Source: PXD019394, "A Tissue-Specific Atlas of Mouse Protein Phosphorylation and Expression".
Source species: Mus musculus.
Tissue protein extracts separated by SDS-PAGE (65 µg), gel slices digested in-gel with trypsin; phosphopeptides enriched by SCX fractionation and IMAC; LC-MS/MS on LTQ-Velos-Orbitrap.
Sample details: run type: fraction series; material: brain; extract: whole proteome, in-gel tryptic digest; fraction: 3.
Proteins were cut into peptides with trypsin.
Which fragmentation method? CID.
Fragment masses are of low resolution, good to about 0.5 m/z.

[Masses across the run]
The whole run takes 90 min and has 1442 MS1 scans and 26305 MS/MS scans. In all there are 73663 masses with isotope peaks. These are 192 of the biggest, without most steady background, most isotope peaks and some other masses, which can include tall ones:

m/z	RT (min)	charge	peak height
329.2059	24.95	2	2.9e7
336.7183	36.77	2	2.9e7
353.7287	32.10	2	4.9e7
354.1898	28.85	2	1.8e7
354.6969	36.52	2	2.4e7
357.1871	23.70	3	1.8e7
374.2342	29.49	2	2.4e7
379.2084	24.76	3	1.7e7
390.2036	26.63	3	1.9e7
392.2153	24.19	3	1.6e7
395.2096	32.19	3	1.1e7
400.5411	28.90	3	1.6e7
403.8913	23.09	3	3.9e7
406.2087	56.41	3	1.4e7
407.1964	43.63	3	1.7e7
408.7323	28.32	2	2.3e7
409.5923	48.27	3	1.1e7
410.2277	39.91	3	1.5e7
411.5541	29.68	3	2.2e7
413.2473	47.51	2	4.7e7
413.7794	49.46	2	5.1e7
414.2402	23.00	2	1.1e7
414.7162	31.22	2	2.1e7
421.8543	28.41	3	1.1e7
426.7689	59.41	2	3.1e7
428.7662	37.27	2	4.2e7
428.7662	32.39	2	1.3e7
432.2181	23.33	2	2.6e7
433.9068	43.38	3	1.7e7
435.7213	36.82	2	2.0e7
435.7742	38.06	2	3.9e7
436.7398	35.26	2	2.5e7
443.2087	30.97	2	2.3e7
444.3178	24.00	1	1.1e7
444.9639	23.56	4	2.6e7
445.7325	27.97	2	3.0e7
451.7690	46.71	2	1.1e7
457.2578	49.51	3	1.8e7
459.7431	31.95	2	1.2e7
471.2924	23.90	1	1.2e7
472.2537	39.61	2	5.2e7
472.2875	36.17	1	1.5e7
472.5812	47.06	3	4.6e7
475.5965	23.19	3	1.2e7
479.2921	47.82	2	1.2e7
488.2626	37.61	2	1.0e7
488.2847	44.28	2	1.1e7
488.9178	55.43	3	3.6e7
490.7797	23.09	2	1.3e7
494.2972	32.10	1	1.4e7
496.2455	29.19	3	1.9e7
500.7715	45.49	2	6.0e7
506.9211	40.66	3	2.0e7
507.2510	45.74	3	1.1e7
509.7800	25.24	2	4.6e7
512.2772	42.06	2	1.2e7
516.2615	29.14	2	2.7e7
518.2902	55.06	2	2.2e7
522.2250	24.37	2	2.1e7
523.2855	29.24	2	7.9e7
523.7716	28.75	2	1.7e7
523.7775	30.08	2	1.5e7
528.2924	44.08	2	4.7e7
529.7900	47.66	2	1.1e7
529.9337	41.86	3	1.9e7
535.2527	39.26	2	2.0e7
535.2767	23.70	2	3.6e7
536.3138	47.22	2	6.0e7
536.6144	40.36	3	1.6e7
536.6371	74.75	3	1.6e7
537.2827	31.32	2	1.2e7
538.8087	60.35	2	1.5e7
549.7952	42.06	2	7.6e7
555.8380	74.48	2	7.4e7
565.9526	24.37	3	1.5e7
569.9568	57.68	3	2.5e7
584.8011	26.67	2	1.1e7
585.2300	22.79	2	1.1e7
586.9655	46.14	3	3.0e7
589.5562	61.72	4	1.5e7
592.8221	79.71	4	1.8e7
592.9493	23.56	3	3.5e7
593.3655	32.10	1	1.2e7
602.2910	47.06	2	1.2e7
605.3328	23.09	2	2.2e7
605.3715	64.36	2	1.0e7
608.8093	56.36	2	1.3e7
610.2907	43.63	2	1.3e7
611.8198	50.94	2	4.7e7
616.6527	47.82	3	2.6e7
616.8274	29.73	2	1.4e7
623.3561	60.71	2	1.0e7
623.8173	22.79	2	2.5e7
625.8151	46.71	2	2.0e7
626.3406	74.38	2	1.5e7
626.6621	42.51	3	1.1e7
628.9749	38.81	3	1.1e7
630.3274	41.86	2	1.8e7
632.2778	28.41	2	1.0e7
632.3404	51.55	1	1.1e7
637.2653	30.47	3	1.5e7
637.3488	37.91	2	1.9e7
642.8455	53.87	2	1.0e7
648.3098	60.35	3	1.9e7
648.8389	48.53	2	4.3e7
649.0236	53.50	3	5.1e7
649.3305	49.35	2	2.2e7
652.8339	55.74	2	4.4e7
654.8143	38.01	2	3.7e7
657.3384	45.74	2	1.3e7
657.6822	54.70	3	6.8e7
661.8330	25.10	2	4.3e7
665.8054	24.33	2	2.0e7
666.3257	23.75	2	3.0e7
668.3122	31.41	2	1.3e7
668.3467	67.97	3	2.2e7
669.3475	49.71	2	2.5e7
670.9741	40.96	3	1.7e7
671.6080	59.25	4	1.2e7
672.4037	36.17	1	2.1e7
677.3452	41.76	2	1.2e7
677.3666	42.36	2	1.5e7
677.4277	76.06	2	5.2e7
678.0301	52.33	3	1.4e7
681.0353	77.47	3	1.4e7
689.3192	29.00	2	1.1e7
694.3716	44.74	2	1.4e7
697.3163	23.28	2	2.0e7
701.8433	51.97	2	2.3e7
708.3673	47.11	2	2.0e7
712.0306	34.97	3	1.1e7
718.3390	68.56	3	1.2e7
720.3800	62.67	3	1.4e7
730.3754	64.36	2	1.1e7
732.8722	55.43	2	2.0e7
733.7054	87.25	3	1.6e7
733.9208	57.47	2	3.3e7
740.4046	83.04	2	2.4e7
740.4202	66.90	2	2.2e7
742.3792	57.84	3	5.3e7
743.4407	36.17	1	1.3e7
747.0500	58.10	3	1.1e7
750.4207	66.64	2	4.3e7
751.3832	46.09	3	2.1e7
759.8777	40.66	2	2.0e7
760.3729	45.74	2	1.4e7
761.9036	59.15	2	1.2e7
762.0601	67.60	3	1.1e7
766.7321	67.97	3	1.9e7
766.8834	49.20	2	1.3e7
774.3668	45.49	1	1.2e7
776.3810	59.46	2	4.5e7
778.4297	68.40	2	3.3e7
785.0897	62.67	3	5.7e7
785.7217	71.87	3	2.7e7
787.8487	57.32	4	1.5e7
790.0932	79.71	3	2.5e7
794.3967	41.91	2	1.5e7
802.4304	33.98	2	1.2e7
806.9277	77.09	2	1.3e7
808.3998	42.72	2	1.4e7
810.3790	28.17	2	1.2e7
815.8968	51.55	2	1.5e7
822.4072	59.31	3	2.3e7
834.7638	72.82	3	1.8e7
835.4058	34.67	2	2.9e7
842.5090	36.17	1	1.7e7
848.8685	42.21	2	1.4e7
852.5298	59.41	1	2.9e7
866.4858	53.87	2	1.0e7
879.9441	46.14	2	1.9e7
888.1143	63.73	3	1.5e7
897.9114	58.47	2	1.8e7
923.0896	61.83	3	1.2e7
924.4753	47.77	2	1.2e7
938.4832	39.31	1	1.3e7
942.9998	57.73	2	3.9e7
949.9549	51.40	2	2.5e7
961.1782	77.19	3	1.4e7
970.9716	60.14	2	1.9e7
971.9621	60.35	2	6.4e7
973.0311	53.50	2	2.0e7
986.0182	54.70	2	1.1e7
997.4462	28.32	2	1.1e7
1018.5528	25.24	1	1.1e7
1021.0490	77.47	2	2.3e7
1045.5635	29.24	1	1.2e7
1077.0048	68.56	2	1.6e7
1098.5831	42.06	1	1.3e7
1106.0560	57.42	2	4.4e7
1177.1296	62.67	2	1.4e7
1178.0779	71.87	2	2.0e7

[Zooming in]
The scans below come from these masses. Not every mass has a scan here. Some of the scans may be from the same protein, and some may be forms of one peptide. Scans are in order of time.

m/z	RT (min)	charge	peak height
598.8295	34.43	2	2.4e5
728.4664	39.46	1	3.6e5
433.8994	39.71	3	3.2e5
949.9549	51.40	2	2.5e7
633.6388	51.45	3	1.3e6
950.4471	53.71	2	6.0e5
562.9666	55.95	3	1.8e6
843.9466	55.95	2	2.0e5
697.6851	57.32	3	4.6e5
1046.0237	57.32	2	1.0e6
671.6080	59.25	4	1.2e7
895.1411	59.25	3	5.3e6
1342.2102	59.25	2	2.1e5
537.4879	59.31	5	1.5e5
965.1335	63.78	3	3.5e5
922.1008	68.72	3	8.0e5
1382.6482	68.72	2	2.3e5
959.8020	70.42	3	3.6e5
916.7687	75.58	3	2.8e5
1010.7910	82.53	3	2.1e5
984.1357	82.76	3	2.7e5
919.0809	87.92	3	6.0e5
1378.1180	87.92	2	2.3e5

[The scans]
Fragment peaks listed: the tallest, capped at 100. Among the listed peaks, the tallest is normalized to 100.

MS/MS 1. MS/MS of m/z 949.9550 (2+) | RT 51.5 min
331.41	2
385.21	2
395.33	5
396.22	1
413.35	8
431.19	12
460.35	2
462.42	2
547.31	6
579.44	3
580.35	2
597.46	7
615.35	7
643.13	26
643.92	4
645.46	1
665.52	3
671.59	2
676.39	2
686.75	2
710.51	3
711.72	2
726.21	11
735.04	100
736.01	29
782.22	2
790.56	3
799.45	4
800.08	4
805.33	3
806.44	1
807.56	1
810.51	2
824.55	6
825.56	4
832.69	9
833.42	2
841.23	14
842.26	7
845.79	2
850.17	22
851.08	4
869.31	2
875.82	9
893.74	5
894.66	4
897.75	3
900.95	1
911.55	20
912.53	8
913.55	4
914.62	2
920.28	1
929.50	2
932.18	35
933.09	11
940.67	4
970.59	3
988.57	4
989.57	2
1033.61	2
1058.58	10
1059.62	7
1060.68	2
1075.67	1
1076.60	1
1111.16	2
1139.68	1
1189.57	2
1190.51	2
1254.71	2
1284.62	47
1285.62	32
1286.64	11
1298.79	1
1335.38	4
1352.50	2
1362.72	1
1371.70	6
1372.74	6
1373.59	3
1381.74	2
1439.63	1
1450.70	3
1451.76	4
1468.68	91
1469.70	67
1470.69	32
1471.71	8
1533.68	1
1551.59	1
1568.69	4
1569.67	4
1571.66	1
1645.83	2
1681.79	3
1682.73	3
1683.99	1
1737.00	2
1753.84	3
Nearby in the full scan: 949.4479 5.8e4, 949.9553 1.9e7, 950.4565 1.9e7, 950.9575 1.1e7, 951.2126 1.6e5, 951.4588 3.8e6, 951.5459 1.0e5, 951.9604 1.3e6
Peptide: LSTEPSPEFSNYSEIAK (confident, 99%)
From: Reticulon-4 (Rtn4, Q99P72)
What each peak is: 547.31 [y5], 710.51 [y6], 824.55 [y7], 911.55 [y8], 1058.58 [y9], 1284.62 [y11], 643.13 [y11++], 1371.70 [y12], 1468.68 [y13], 735.04 [y13++], 799.45 [y14++], 850.17 [y15++], 431.19 [b4], 615.35 [b6], 988.57 [b9], 1189.57 [b11], 1439.63 [b13], 1568.69 [b14], 1450.70 [y13-H2O], 1451.76 [y13-NH3], 413.35 [b4-H2O], 970.59 [b9-H2O], 841.23 [b8 or y15-H2O++], 912.53 [y8 13C], 989.57 [b9 13C], 1059.62 [y9 13C], 1190.51 [b11 13C], 1285.62 [y11 13C], 1372.74 [y12 13C], 1469.70 [y13 13C], 1569.67 [b14 13C]

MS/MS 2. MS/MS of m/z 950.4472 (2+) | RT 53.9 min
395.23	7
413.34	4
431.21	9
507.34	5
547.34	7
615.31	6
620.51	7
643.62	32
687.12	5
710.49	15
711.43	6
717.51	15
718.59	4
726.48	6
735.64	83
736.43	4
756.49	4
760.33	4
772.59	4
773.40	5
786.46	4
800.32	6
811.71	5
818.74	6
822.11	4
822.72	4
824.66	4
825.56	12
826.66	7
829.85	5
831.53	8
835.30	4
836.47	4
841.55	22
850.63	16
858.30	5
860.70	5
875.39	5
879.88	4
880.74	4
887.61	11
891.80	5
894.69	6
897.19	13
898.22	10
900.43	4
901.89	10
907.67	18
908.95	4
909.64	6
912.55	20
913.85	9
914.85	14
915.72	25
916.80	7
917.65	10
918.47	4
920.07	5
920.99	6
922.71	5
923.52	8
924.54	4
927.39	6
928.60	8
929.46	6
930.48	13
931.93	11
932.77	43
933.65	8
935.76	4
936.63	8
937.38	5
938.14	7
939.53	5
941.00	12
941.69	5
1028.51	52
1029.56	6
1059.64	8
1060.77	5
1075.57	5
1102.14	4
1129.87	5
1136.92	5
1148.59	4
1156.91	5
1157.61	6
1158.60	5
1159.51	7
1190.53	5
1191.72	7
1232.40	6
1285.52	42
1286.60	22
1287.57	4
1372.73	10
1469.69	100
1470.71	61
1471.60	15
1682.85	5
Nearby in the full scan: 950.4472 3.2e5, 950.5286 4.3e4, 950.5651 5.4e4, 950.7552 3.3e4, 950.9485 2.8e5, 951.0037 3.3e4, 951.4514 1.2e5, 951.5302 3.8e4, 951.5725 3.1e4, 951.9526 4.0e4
Relative to scan 1, the neutral mass is about 0.98 Da heavier. Recurring here: scan 1's b4, b6, y5, y6, y11++ and y15++.
Peptide: LSTEPSPEFSN[Deamidated]YSEIAK (confident, 99%)
From: Reticulon-4 (Rtn4, Q99P72)
What each peak is: 547.34 [y5], 710.49 [y6], 825.56 [y7], 912.55 [y8], 1059.64 [y9], 1285.52 [y11], 643.62 [y11++], 1372.73 [y12], 1469.69 [y13], 735.64 [y13++], 850.63 [y15++], 431.21 [b4], 615.31 [b6], 841.55 [b8], 1075.57 [b10], 1190.53 [b11], 413.34 [b4-H2O], 711.43 [y6 13C], 826.66 [y7 13C], 1060.77 [y9 13C], 1286.60 [y11 13C], 1470.71 [y13 13C]

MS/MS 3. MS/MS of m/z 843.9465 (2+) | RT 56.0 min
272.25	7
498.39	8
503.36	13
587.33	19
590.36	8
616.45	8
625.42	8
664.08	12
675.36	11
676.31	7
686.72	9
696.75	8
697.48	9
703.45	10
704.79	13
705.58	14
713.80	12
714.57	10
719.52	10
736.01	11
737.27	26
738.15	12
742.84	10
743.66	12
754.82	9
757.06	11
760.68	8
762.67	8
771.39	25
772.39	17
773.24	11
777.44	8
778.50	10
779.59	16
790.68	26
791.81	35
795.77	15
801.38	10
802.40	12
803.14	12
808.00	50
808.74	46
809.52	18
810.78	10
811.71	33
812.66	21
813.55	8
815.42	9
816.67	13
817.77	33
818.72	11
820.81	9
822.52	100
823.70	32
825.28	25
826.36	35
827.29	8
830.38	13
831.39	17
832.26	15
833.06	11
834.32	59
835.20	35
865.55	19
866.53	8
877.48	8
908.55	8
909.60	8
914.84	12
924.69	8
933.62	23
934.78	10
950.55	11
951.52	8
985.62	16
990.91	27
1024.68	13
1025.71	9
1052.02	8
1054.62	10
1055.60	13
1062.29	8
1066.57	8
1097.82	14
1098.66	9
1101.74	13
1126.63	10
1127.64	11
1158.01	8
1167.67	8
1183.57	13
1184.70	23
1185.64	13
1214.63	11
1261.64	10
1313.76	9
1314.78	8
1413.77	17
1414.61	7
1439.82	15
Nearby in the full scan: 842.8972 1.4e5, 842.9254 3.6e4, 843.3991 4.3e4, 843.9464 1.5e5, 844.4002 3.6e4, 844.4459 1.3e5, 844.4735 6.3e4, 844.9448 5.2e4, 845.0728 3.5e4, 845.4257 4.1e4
Peptide: PYLESFQPNLHITK (confident, 99%)
From: Reticulon-4 (Rtn4, Q99P72)
What each peak is: 498.39 [y4], 822.52 [y7], 950.55 [y8], 1097.82 [y9], 1184.70 [y10], 1313.76 [y11], 503.36 [b4], 590.36 [b5], 737.27 [b6], 865.55 [b7], 1439.82 [b12], 1167.67 [y10-NH3], 719.52 [b6-H2O], 738.15 [b6 13C], 823.70 [y7 13C], 866.53 [b7 13C], 951.52 [y8 13C], 1098.66 [y9 13C], 1185.64 [y10 13C], 1314.78 [y11 13C]

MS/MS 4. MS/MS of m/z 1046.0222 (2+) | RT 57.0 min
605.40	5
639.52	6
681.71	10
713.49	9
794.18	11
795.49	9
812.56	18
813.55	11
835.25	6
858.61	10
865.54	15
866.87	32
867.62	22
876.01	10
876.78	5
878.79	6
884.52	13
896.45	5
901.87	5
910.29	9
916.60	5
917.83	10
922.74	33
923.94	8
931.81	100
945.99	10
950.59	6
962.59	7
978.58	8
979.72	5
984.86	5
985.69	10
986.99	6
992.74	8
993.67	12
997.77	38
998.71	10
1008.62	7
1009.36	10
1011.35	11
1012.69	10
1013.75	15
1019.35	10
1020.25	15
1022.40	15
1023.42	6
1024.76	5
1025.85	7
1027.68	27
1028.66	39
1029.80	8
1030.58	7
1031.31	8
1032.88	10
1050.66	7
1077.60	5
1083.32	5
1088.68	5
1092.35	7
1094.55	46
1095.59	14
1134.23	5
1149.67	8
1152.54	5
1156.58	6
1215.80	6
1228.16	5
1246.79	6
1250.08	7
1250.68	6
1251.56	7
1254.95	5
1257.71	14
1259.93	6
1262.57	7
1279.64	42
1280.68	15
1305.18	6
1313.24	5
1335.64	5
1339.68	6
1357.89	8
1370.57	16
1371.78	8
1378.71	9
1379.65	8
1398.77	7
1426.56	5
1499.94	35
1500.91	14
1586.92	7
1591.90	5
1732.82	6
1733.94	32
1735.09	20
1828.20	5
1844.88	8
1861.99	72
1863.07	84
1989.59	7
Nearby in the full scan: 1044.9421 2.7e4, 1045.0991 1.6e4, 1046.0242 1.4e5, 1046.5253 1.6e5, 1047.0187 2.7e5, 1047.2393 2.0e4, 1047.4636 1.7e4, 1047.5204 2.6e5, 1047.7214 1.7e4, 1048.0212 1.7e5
Peptide: LSASPQEVGKPYLESFQPN (confident, 99%)
From: Reticulon-4 (Rtn4, Q99P72)
What each peak is: 1094.55 [y9], 1279.64 [y11], 1378.71 [y12], 1732.82 [y15], 866.87 [y15++], 945.99 [y17++], 713.49 [b7], 812.56 [b8], 1257.71 [b12], 1370.57 [b13], 1499.94 [b14], 1586.92 [b15], 1733.94 [b16], 1861.99 [b17], 931.81 [b17++], 1262.57 [y11-NH3], 795.49 [b8-NH3], 1844.88 [b17-NH3], 997.77 [b10 or y8], 813.55 [b8 13C], 1095.59 [y9 13C], 1280.68 [y11 13C], 1379.65 [y12 13C], 1500.91 [b14 13C], 1735.09 [b16 13C], 1863.07 [b17 13C]

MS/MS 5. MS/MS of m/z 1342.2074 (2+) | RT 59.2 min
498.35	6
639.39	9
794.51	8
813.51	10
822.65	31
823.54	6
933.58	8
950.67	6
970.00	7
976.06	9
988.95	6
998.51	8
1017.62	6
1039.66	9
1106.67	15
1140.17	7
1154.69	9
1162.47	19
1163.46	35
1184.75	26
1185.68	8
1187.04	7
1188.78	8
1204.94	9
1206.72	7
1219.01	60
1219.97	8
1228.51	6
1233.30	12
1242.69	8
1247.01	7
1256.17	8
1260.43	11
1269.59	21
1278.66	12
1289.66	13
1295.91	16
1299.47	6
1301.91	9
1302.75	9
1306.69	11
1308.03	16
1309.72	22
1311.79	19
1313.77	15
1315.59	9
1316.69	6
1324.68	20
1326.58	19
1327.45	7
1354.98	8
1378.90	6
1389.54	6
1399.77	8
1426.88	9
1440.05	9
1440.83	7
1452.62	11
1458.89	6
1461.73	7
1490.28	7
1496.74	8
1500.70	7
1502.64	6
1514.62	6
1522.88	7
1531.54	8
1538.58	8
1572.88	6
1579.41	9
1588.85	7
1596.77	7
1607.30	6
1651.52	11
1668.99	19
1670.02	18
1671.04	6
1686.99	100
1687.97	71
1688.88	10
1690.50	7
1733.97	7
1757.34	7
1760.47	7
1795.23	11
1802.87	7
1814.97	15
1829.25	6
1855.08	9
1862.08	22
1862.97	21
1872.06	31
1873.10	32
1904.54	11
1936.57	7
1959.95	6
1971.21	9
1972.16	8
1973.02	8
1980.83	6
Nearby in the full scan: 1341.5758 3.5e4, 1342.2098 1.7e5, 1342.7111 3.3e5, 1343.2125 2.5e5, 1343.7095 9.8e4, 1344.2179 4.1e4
Relative to scan 4, the neutral mass is about 592.37 Da heavier. Shared peaks include scan 4's b16 and b17. Shifted by that mass, divided by the ion's charge: that scan's y9 to 1686.99 (y14 here), y11 to 1872.06 (y16 here), y12 to 1971.21 (y17 here), y15++ to 1163.46 (y20++ here).
Peptide: LSASPQEVGKPYLESFQPNLHITK (confident, 99%)
From: Reticulon-4 (Rtn4, Q99P72)
What each peak is: 498.35 [y4], 822.65 [y7], 950.67 [y8], 1184.75 [y10], 1313.77 [y11], 1426.88 [y12], 1686.99 [y14], 1814.97 [y15], 1872.06 [y16], 1971.21 [y17], 1163.46 [y20++], 1206.72 [y21++], 1733.97 [b16], 1862.08 [b17], 1219.01 [b22++], 933.58 [y8-NH3], 1572.88 [y13-NH3], 1668.99 [y14-H2O], 1855.08 [y16-NH3], 1233.30 [y22-H2O++], 794.51 [b8-H2O], 823.54 [y7 13C], 1185.68 [y10 13C], 1670.02 [y14-H2O 13C], 1687.97 [y14 13C], 1862.97 [b17 13C], 1873.10 [y16 13C], 1972.16 [y17 13C]

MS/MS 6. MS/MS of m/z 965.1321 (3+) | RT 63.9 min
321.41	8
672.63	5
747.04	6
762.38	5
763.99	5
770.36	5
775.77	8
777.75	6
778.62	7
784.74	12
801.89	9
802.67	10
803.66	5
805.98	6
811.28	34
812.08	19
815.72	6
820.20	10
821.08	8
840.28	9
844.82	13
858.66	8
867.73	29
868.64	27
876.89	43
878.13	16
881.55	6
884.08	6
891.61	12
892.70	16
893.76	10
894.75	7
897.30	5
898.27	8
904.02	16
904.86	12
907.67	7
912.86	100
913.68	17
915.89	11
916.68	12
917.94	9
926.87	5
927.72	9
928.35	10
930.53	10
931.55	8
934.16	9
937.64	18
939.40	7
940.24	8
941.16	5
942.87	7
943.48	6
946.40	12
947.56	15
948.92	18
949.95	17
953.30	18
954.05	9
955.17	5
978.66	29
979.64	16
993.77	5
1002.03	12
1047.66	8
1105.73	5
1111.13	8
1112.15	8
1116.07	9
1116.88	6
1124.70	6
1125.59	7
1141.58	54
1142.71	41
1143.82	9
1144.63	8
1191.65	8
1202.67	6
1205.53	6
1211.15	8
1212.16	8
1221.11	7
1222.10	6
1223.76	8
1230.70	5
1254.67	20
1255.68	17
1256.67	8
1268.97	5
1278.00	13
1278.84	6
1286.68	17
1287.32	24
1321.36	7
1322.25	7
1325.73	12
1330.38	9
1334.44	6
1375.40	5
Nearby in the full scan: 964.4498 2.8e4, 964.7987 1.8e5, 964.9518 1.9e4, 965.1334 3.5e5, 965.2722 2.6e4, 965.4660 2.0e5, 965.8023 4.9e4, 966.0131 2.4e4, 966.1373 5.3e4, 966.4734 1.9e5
Peptide: KETISLQM[Oxidation]EEFN[Deamidated]TAIYSNDDLLSSK (leaning, 70%) / KETISLQM[Oxidation]EEFNTAIYSNDDLLSSK selected as M+1 (doubtful, 15%)
From: Reticulon-4 (Rtn4, Q99P72)
What each peak is for the leading candidate: 321.41 [y3], 891.61 [y8], 978.66 [y9], 1141.58 [y10], 1254.67 [y11], 1325.73 [y12], 844.82 [y15++], 1047.66 [y18++], 672.63 [b6], 947.56 [b8], 1205.53 [b10], 876.89 [b15++], 1002.03 [b17++], 1230.70 [b21++], 1287.32 [b22++], 930.53 [b8-NH3], 811.28 [b14-H2O++], 979.64 [y9 13C], 1142.71 [y10 13C], 1255.68 [y11 13C]

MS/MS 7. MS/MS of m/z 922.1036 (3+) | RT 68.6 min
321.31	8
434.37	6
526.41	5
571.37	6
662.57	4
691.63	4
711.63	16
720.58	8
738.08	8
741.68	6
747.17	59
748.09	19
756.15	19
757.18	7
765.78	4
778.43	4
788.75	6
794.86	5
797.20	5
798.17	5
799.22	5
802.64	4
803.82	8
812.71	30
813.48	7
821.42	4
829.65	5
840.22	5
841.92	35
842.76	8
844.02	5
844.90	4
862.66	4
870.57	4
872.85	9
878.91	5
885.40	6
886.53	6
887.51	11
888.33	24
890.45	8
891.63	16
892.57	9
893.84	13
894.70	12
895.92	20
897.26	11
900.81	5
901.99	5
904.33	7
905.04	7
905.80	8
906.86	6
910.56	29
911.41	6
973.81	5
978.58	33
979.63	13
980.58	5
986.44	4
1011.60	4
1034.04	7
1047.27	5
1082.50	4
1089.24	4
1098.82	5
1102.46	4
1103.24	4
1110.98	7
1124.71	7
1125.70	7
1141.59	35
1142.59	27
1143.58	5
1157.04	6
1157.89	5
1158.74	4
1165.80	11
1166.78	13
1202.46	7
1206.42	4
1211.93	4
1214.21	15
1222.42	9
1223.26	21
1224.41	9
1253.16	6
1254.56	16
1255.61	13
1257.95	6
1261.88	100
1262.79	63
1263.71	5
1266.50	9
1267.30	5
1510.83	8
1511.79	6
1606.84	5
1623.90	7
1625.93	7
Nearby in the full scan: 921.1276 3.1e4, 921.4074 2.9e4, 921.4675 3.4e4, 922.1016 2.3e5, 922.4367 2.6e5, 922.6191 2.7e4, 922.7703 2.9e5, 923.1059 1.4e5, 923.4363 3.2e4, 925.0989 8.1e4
Peptide: ETISLQM[Oxidation]EEFNTAIYSNDDLLSSK (fairly confident, 90%)
From: Reticulon-4 (Rtn4, Q99P72)
What each peak is: 321.31 [y3], 434.37 [y4], 662.57 [y6], 891.63 [y8], 978.58 [y9], 1141.59 [y10], 1254.56 [y11], 973.81 [y17++], 1047.27 [y18++], 1110.98 [y19++], 720.58 [b12++], 1510.83 [b13], 756.15 [b13++], 1623.90 [b14], 812.71 [b14++], 893.84 [b15++], 1266.50 [b22++], 526.41 [b5-H2O], 711.63 [b12-H2O++], 747.17 [b13-H2O++], 892.57 [y8 13C], 979.63 [y9 13C], 1142.59 [y10 13C], 1255.61 [y11 13C], 1511.79 [b13 13C]

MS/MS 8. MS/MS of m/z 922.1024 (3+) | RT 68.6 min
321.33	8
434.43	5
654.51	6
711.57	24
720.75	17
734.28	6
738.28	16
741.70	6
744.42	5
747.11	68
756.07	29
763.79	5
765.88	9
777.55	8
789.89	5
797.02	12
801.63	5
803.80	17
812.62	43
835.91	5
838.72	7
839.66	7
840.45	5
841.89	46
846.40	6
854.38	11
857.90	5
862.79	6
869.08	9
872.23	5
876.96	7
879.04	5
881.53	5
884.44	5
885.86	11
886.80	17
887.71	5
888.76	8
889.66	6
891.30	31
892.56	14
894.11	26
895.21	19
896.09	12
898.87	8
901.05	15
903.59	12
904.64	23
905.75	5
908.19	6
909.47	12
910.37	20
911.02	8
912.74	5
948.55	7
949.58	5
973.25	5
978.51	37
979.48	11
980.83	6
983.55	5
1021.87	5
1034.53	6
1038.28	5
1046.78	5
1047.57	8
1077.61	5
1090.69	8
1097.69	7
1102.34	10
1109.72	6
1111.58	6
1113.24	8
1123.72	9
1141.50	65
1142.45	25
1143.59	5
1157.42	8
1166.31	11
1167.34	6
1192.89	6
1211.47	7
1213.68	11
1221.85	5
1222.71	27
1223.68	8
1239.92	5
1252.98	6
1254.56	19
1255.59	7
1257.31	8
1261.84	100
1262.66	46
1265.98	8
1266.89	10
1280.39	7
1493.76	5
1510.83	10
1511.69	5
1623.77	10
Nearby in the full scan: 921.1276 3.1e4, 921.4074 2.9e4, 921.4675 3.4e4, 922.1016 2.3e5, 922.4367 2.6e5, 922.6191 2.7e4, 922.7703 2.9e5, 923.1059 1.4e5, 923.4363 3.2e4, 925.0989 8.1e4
The same precursor as scan 7 and at about the same time. The peaks in common include scan 7's b14, b14++, b15++, y3, y8, y9, y10 and y11.
Peptide: ETISLQM[Oxidation]EEFNTAIYSNDDLLSSK (confident, 99%)
From: Reticulon-4 (Rtn4, Q99P72)
What each peak is: 321.33 [y3], 777.55 [y7], 891.30 [y8], 978.51 [y9], 1141.50 [y10], 1254.56 [y11], 948.55 [b8], 1077.61 [b9], 720.75 [b12++], 1510.83 [b13], 756.07 [b13++], 1623.77 [b14], 812.62 [b14++], 894.11 [b15++], 1166.31 [b20++], 1222.71 [b21++], 711.57 [b12-H2O++], 747.11 [b13-H2O++], 1213.68 [b21-H2O++], 1257.31 [b22-H2O++], 949.58 [b8 13C], 979.48 [y9 13C], 1142.45 [y10 13C], 1255.59 [y11 13C], 1511.69 [b13 13C]

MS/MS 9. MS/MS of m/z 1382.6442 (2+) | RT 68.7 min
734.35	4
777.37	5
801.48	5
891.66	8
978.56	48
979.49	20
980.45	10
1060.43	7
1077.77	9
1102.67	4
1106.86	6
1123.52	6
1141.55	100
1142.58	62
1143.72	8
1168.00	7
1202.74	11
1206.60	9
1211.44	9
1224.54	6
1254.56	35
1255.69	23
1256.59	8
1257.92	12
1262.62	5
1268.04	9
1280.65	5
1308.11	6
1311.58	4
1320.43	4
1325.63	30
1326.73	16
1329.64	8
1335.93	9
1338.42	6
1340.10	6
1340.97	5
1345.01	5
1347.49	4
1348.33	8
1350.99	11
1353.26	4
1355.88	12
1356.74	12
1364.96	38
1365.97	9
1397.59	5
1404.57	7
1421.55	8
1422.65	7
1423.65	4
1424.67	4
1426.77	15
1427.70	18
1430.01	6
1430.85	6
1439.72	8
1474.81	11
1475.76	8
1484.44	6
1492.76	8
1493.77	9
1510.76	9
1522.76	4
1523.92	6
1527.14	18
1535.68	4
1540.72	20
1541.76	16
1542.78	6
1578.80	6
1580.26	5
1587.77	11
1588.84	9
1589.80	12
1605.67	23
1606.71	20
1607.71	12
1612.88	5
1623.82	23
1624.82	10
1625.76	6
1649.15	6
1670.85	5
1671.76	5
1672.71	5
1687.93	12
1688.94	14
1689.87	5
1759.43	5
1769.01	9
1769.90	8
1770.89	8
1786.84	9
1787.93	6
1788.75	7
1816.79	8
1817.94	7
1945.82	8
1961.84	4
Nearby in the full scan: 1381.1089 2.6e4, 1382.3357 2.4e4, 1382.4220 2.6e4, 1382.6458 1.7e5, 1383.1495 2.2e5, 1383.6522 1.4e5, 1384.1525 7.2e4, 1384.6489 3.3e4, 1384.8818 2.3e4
Same neutral mass as scan 8, at another charge and at about the same time. Shared peaks include that scan's b13, b14, y7, y8, y9, y10 and y11.
Peptide: ETISLQM[Oxidation]EEFNTAIYSNDDLLSSK (confident, 99%)
From: Reticulon-4 (Rtn4, Q99P72)
What each peak is: 777.37 [y7], 891.66 [y8], 978.56 [y9], 1141.55 [y10], 1254.56 [y11], 1325.63 [y12], 1426.77 [y13], 1540.72 [y14], 1687.93 [y15], 1816.79 [y16], 1945.82 [y17], 1211.44 [y21++], 1224.54 [b10], 1439.72 [b12], 1510.76 [b13], 1623.82 [b14], 1786.84 [b15], 1123.52 [y10-H2O], 1522.76 [y14-H2O], 1670.85 [y15-NH3], 801.48 [b7-H2O], 1060.43 [b9-NH3], 1206.60 [b10-H2O], 1421.55 [b12-H2O], 1492.76 [b13-H2O], 1493.77 [b13-NH3], 1605.67 [b14-H2O], 979.49 [y9 13C], 1142.58 [y10 13C], 1255.69 [y11 13C], 1326.73 [y12 13C], 1541.76 [y14 13C], 1606.71 [b14-H2O 13C], 1624.82 [b14 13C], 1671.76 [y15-NH3 13C], 1688.94 [y15 13C], 1787.93 [b15 13C], 1817.94 [y16 13C]

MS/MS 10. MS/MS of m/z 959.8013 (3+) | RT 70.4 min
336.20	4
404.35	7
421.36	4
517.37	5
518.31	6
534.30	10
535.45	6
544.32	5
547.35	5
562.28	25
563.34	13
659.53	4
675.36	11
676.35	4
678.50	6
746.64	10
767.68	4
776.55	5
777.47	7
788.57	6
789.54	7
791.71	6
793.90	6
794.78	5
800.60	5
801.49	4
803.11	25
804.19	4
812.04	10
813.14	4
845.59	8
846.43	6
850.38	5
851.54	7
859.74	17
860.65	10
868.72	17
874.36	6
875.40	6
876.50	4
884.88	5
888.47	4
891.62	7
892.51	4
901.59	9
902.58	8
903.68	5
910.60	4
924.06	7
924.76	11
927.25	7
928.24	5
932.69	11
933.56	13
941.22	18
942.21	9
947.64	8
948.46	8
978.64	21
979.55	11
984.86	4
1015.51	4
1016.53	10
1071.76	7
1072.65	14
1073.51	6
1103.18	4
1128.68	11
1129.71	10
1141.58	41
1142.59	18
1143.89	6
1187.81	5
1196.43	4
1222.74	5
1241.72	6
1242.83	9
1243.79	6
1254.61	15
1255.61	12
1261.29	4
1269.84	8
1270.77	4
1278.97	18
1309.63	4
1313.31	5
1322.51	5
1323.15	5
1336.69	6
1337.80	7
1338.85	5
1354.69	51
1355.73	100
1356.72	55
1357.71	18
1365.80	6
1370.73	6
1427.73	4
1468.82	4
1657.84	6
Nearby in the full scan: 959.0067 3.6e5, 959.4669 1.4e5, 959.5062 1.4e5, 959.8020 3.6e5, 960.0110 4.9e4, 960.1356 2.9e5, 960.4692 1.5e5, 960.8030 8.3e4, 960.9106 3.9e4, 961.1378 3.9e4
Peptide: KETISLQMEEFNTAIYSNDDLLSSK selected as M+1 (tentative, 50%) / KETISLQMEEFNTAIYSN[Deamidated]DDLLSSK (doubtful, 30%) / KETISLQMEEFN[Deamidated]TAIYSNDDLLSSK (doubtful, 10%)
From: Reticulon-4 (Rtn4, Q99P72)
What each peak is for the leading candidate: 547.35 [y5], 777.47 [y7], 891.62 [y8], 978.64 [y9], 1141.58 [y10], 1254.61 [y11], 1103.18 [y19++], 800.60 [b7], 1336.69 [b11], 776.55 [b13++], 812.04 [b14++], 868.72 [b15++], 1278.97 [b22++], 803.11 [b14-H2O++], 859.74 [b15-H2O++], 941.22 [b16-H2O++], 892.51 [y8 13C], 979.55 [y9 13C], 1142.59 [y10 13C], 1255.61 [y11 13C]

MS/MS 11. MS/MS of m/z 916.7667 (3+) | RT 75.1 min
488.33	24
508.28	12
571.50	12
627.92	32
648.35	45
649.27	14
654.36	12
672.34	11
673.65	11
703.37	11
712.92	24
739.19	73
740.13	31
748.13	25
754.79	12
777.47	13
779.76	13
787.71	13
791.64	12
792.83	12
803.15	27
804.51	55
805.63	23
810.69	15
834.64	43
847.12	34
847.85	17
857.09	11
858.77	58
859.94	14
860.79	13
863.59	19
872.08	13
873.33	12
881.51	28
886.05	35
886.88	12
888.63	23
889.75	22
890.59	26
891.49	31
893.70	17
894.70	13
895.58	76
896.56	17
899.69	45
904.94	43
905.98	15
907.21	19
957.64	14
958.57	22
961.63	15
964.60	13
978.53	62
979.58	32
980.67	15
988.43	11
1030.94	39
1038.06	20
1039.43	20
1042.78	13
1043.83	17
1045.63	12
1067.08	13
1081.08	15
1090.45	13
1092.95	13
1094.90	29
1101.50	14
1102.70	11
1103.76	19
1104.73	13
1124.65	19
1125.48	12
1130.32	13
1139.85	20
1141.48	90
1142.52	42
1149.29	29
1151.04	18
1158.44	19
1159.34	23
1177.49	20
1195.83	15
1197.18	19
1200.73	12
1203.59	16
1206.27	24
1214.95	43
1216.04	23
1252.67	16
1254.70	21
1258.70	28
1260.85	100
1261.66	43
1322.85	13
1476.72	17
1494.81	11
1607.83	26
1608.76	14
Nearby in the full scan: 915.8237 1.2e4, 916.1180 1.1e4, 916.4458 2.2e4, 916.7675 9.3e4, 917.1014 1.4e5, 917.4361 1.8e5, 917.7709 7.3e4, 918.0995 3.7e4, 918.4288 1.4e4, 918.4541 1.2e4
Relative to scan 9, this peptide measures about 16.00 Da lighter. Shared peaks include that scan's y7, y8, y9, y10 and y11. Shifted by that mass: scan 9's b13 to 1494.81, b14 to 1607.83.
Peptide: ETISLQMEEFNTAIYSNDDLLSSK (fairly confident, 90%)
From: Reticulon-4 (Rtn4, Q99P72)
What each peak is: 777.47 [y7], 891.49 [y8], 978.53 [y9], 1141.48 [y10], 571.50 [y10++], 1254.70 [y11], 627.92 [y11++], 672.34 [b6], 1494.81 [b13], 748.13 [b13++], 1607.83 [b14], 804.51 [b14++], 886.05 [b15++], 1101.50 [b19++], 1214.95 [b21++], 739.19 [b13-H2O++], 654.36 [b6-H2O or y12-H2O++], 979.58 [y9 13C], 1142.52 [y10 13C], 1608.76 [b14 13C]

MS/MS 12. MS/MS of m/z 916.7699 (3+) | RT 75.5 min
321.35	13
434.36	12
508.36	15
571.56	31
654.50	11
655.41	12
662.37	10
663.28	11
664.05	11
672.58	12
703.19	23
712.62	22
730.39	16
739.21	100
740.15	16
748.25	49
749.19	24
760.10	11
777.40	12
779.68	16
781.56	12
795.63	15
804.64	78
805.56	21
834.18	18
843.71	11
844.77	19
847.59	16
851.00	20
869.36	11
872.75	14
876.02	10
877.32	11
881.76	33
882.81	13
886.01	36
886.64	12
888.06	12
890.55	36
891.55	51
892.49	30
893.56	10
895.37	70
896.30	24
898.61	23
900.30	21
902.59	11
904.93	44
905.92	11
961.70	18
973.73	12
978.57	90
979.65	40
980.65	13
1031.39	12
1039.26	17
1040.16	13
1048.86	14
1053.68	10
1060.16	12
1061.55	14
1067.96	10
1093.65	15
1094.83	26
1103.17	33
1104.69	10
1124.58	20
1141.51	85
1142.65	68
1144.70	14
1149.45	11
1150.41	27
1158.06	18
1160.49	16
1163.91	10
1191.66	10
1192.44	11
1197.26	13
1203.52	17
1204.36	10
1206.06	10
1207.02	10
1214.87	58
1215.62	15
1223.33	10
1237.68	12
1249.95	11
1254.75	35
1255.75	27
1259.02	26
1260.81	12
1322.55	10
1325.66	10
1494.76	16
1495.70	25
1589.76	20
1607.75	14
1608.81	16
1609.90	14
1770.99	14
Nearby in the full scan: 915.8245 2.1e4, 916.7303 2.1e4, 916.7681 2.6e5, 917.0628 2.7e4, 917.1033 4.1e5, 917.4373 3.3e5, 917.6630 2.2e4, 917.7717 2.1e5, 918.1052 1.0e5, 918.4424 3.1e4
The same precursor as scan 11 and at about the same time. Recurring here: that scan's b15++, b21++, y7, y8, y9, y10, y10++ and y11.
Peptide: ETISLQMEEFNTAIYSNDDLLSSK (confident, 99%)
From: Reticulon-4 (Rtn4, Q99P72)
What each peak is: 321.35 [y3], 434.36 [y4], 662.37 [y6], 777.40 [y7], 891.55 [y8], 978.57 [y9], 1141.51 [y10], 571.56 [y10++], 1254.75 [y11], 1325.66 [y12], 663.28 [y12++], 844.77 [y15++], 973.73 [y17++], 1039.26 [y18++], 1103.17 [y19++], 1203.52 [y21++], 672.58 [b6], 1061.55 [b9], 1322.55 [b11], 712.62 [b12++], 1494.76 [b13], 748.25 [b13++], 1607.75 [b14], 804.64 [b14++], 1770.99 [b15], 886.01 [b15++], 1158.06 [b20++], 1214.87 [b21++], 1124.58 [y10-NH3], 1237.68 [y11-NH3], 1191.66 [b10-NH3], 739.21 [b13-H2O++], 795.63 [b14-H2O++], 654.50 [b6-H2O or y12-H2O++], 892.49 [y8 13C], 979.65 [y9 13C], 1142.65 [y10 13C], 1255.75 [y11 13C], 1608.81 [b14 13C]

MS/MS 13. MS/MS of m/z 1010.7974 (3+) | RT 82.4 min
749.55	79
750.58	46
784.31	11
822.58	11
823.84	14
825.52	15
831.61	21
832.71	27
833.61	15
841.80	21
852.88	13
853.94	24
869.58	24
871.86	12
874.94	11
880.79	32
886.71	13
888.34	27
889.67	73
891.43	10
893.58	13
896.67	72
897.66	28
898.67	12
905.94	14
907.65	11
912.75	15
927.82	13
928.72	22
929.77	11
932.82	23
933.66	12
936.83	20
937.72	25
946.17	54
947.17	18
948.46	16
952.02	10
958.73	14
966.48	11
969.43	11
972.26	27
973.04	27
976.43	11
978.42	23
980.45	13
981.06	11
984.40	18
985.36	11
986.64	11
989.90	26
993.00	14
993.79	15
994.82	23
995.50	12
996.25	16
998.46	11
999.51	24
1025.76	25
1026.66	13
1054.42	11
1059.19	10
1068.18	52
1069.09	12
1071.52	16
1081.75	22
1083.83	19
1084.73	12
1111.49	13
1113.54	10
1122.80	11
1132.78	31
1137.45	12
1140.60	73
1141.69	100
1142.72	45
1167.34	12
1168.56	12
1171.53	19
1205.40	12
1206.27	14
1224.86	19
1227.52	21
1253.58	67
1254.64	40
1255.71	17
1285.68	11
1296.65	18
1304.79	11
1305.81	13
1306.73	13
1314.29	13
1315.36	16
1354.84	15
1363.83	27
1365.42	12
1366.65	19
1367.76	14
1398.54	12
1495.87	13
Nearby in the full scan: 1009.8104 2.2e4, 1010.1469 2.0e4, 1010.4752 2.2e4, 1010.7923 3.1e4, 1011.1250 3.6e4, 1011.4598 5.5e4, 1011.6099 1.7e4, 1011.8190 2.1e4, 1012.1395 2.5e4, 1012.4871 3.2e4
Peptide: M[Oxidation]KESETFSDSS[Phospho]PIEIIDEFPTFVSAK (leaning, 80%) / M[Oxidation]KESETFSDS[Phospho]SPIEIIDEFPTFVSAK (doubtful, 15%)
From: Reticulon-4 (Rtn4, Q99P72)
What each peak is for the leading candidate: 749.55 [y7], 896.67 [y8], 1025.76 [y9], 1140.60 [y10], 1253.58 [y11], 1495.87 [y13], 1081.75 [y19++], 869.58 [b7], 1071.52 [b9], 889.67 [b15++], 946.17 [b16++], 1068.18 [b18++], 1141.69 [b19++], 1363.83 [b23++], 1132.78 [b19-H2O++], 750.58 [y7 13C], 897.66 [y8 13C], 1026.66 [y9 13C], 1254.64 [y11 13C]

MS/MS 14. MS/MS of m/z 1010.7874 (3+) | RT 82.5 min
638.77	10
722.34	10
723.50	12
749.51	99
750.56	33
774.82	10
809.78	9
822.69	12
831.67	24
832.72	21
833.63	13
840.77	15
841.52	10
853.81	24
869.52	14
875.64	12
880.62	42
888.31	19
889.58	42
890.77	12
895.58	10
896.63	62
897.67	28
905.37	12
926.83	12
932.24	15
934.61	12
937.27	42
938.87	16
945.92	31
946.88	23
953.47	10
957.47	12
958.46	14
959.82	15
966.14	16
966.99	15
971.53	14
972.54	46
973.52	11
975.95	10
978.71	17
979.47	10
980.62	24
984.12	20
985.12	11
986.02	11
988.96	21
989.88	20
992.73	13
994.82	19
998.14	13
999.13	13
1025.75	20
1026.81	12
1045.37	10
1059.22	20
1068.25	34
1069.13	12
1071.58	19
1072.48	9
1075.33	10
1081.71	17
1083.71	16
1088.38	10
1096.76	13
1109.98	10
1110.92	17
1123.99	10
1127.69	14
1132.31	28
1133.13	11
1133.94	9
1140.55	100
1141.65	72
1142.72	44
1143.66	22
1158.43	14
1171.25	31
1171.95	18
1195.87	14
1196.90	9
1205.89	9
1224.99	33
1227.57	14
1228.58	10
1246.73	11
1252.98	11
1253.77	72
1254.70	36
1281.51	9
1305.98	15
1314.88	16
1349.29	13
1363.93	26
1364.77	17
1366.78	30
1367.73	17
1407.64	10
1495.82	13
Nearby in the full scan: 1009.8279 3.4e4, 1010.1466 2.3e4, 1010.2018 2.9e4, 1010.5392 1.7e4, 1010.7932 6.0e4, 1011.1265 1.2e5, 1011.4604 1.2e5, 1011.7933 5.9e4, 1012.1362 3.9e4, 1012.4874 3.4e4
Peptide: M[Oxidation]KESETFSDSS[Phospho]PIEIIDEFPTFVSAK (fairly confident, 90%) / M[Oxidation]KESETFSDS[Phospho]SPIEIIDEFPTFVSAK (doubtful, 5%)
From: Reticulon-4 (Rtn4, Q99P72)
What each peak is for the leading candidate: 749.51 [y7], 896.63 [y8], 1025.75 [y9], 1140.55 [y10], 1253.77 [y11], 1366.78 [y12], 1495.82 [y13], 853.81 [y15++], 937.27 [y16++], 980.62 [y17++], 1081.71 [y19++], 1205.89 [y21++], 722.34 [b6], 869.52 [b7], 1071.58 [b9], 1158.43 [b10], 889.58 [b15++], 945.92 [b16++], 1068.25 [b18++], 1363.93 [b23++], 1227.57 [b11-H3PO4], 880.62 [b15-H2O++], 750.56 [y7 13C], 897.67 [y8 13C], 1026.81 [y9 13C], 1072.48 [b9 13C], 1228.58 [b11-H3PO4 13C], 1254.70 [y11 13C], 1367.73 [y12 13C]

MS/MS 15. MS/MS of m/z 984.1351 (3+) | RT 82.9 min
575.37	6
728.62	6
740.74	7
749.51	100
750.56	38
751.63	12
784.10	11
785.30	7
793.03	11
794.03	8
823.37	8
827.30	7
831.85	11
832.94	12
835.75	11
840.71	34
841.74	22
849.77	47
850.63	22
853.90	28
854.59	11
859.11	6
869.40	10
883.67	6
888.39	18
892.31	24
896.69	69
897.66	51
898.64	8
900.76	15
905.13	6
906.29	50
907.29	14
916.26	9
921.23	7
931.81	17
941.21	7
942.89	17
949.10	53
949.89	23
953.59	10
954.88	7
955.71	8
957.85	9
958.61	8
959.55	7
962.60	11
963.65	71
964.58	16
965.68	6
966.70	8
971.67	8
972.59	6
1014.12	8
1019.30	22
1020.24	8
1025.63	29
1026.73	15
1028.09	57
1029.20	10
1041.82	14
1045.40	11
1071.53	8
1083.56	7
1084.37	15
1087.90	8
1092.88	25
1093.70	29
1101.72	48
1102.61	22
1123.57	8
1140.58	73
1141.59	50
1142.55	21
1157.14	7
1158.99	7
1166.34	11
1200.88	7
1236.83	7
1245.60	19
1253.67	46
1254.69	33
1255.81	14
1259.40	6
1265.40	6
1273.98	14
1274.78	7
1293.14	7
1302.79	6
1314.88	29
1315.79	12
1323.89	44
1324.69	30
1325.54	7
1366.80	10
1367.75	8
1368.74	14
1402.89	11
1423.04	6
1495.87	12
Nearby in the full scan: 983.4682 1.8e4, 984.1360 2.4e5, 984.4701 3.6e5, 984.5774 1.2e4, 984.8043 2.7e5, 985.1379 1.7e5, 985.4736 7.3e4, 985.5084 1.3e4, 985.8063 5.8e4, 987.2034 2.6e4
Relative to scan 14, the neutral mass is about 79.96 Da lighter. Shared peaks include that scan's b9, y7, y8, y9, y10, y11, y12 and y13. Moved by the same mass, divided by the ion's charge: that scan's b15++ to 849.77, b16++ to 906.29, b18++ to 1028.09, b23++ to 1323.89, y19++ to 1041.82.
Peptide: M[Oxidation]KESETFSDSSPIEIIDEFPTFVSAK (confident, 99%)
From: Reticulon-4 (Rtn4, Q99P72)
What each peak is: 749.51 [y7], 896.69 [y8], 1025.63 [y9], 1140.58 [y10], 1253.67 [y11], 1366.80 [y12], 1495.87 [y13], 1041.82 [y19++], 869.40 [b7], 1071.53 [b9], 1245.60 [b11], 728.62 [b13++], 793.03 [b14++], 849.77 [b15++], 906.29 [b16++], 963.65 [b17++], 1028.09 [b18++], 1101.72 [b19++], 1323.89 [b23++], 1402.89 [b25++], 1123.57 [y10-NH3], 784.10 [b14-H2O++], 1314.88 [b23-H2O++], 1273.98 [y23++ or b22++], 750.56 [y7 13C], 897.66 [y8 13C], 1026.73 [y9 13C], 1141.59 [y10 13C], 1254.69 [y11 13C], 1367.75 [y12 13C]

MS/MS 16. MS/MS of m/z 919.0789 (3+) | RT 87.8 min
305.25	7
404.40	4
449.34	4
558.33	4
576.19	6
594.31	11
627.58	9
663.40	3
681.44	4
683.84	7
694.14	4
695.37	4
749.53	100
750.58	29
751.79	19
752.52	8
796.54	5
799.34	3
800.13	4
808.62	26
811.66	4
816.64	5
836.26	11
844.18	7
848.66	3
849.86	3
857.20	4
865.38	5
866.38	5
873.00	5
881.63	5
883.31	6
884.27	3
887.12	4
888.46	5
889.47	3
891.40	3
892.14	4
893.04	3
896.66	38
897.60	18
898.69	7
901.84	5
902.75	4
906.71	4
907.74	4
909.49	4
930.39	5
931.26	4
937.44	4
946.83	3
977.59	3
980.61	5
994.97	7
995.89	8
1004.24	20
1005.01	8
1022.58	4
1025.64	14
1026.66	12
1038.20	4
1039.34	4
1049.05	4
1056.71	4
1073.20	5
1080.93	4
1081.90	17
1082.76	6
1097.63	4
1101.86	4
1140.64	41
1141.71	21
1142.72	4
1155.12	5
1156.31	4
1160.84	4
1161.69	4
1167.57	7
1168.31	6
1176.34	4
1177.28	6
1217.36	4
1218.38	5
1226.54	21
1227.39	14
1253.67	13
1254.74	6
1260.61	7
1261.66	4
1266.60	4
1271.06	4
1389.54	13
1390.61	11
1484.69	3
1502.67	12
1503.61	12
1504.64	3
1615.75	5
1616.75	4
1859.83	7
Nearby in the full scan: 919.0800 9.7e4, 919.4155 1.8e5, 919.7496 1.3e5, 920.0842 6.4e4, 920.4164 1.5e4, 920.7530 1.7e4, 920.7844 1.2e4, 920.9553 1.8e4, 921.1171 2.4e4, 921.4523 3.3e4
Against scan 14, this peptide measures about 275.13 Da lighter. Recurring here: scan 14's y7, y8, y9, y10, y11, y17++ and y19++. Moved by the same mass, divided by the ion's charge: that scan's b7 to 594.31 (b5 here), b10 to 883.31 (b8 here), b16++ to 808.62 (b14++ here).
Peptide: ESETFSDSS[Phospho]PIEIIDEFPTFVSAK (fairly confident, 95%)
From: Reticulon-4 (Rtn4, Q99P72)
What each peak is: 305.25 [y3], 404.40 [y4], 749.53 [y7], 896.66 [y8], 1025.64 [y9], 1140.64 [y10], 1253.67 [y11], 627.58 [y11++], 683.84 [y12++], 980.61 [y17++], 1038.20 [y18++], 1081.90 [y19++], 1155.12 [y20++], 594.31 [b5], 681.44 [b6], 883.31 [b8], 1389.54 [b12], 695.37 [b12++], 1502.67 [b13], 1615.75 [b14], 808.62 [b14++], 1859.83 [b16], 1004.24 [b17++], 663.40 [b6-H2O], 865.38 [b8-H2O], 1484.69 [b13-H2O], 881.63 [b16-H3PO4++], 1167.57 [b20-H2O++], 1177.28 [b21-H3PO4++], 750.58 [y7 13C], 884.27 [b8 13C], 897.60 [y8 13C], 1141.71 [y10 13C], 1254.74 [y11 13C], 1390.61 [b12 13C], 1503.61 [b13 13C], 1616.75 [b14 13C]

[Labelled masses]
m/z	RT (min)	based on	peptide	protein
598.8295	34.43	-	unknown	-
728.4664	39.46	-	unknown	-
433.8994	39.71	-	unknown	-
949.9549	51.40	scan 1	LSTEPSPEFSNYSEIAK	Rtn4
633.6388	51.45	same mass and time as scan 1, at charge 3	LSTEPSPEFSNYSEIAK	Rtn4
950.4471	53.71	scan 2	LSTEPSPEFSN[Deamidated]YSEIAK	Rtn4
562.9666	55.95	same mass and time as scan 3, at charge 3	PYLESFQPNLHITK	Rtn4
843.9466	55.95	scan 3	PYLESFQPNLHITK	Rtn4
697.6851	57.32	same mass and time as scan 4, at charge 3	LSASPQEVGKPYLESFQPN	Rtn4
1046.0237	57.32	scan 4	LSASPQEVGKPYLESFQPN	Rtn4
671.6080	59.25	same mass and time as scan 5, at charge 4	LSASPQEVGKPYLESFQPNLHITK	Rtn4
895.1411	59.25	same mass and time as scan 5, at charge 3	LSASPQEVGKPYLESFQPNLHITK	Rtn4
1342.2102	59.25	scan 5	LSASPQEVGKPYLESFQPNLHITK	Rtn4
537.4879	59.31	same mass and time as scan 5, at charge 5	LSASPQEVGKPYLESFQPNLHITK	Rtn4
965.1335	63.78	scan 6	KETISLQM[Oxidation]EEFN[Deamidated]TAIYSNDDLLSSK (uncertain)	Rtn4
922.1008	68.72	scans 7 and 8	ETISLQM[Oxidation]EEFNTAIYSNDDLLSSK	Rtn4
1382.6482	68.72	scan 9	ETISLQM[Oxidation]EEFNTAIYSNDDLLSSK	Rtn4
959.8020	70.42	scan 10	KETISLQMEEFNTAIYSNDDLLSSK selected as M+1 (uncertain)	Rtn4
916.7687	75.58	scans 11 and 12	ETISLQMEEFNTAIYSNDDLLSSK	Rtn4
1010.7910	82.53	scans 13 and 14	M[Oxidation]KESETFSDSS[Phospho]PIEIIDEFPTFVSAK (site uncertain)	Rtn4
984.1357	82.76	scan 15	M[Oxidation]KESETFSDSSPIEIIDEFPTFVSAK	Rtn4
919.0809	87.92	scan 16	ESETFSDSS[Phospho]PIEIIDEFPTFVSAK	Rtn4
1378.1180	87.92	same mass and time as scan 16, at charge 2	ESETFSDSS[Phospho]PIEIIDEFPTFVSAK	Rtn4

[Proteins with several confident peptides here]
- Scans 1, 2, 3, 4, 5, 6, 7, 8, 9, 10, 11, 12, 13, 14, 15 and 16: 8 peptides of Reticulon-4 (Rtn4, Q99P72). These scans cover residues 685-701, 765-788, 801-825 and 829-854 of its 1162 residues.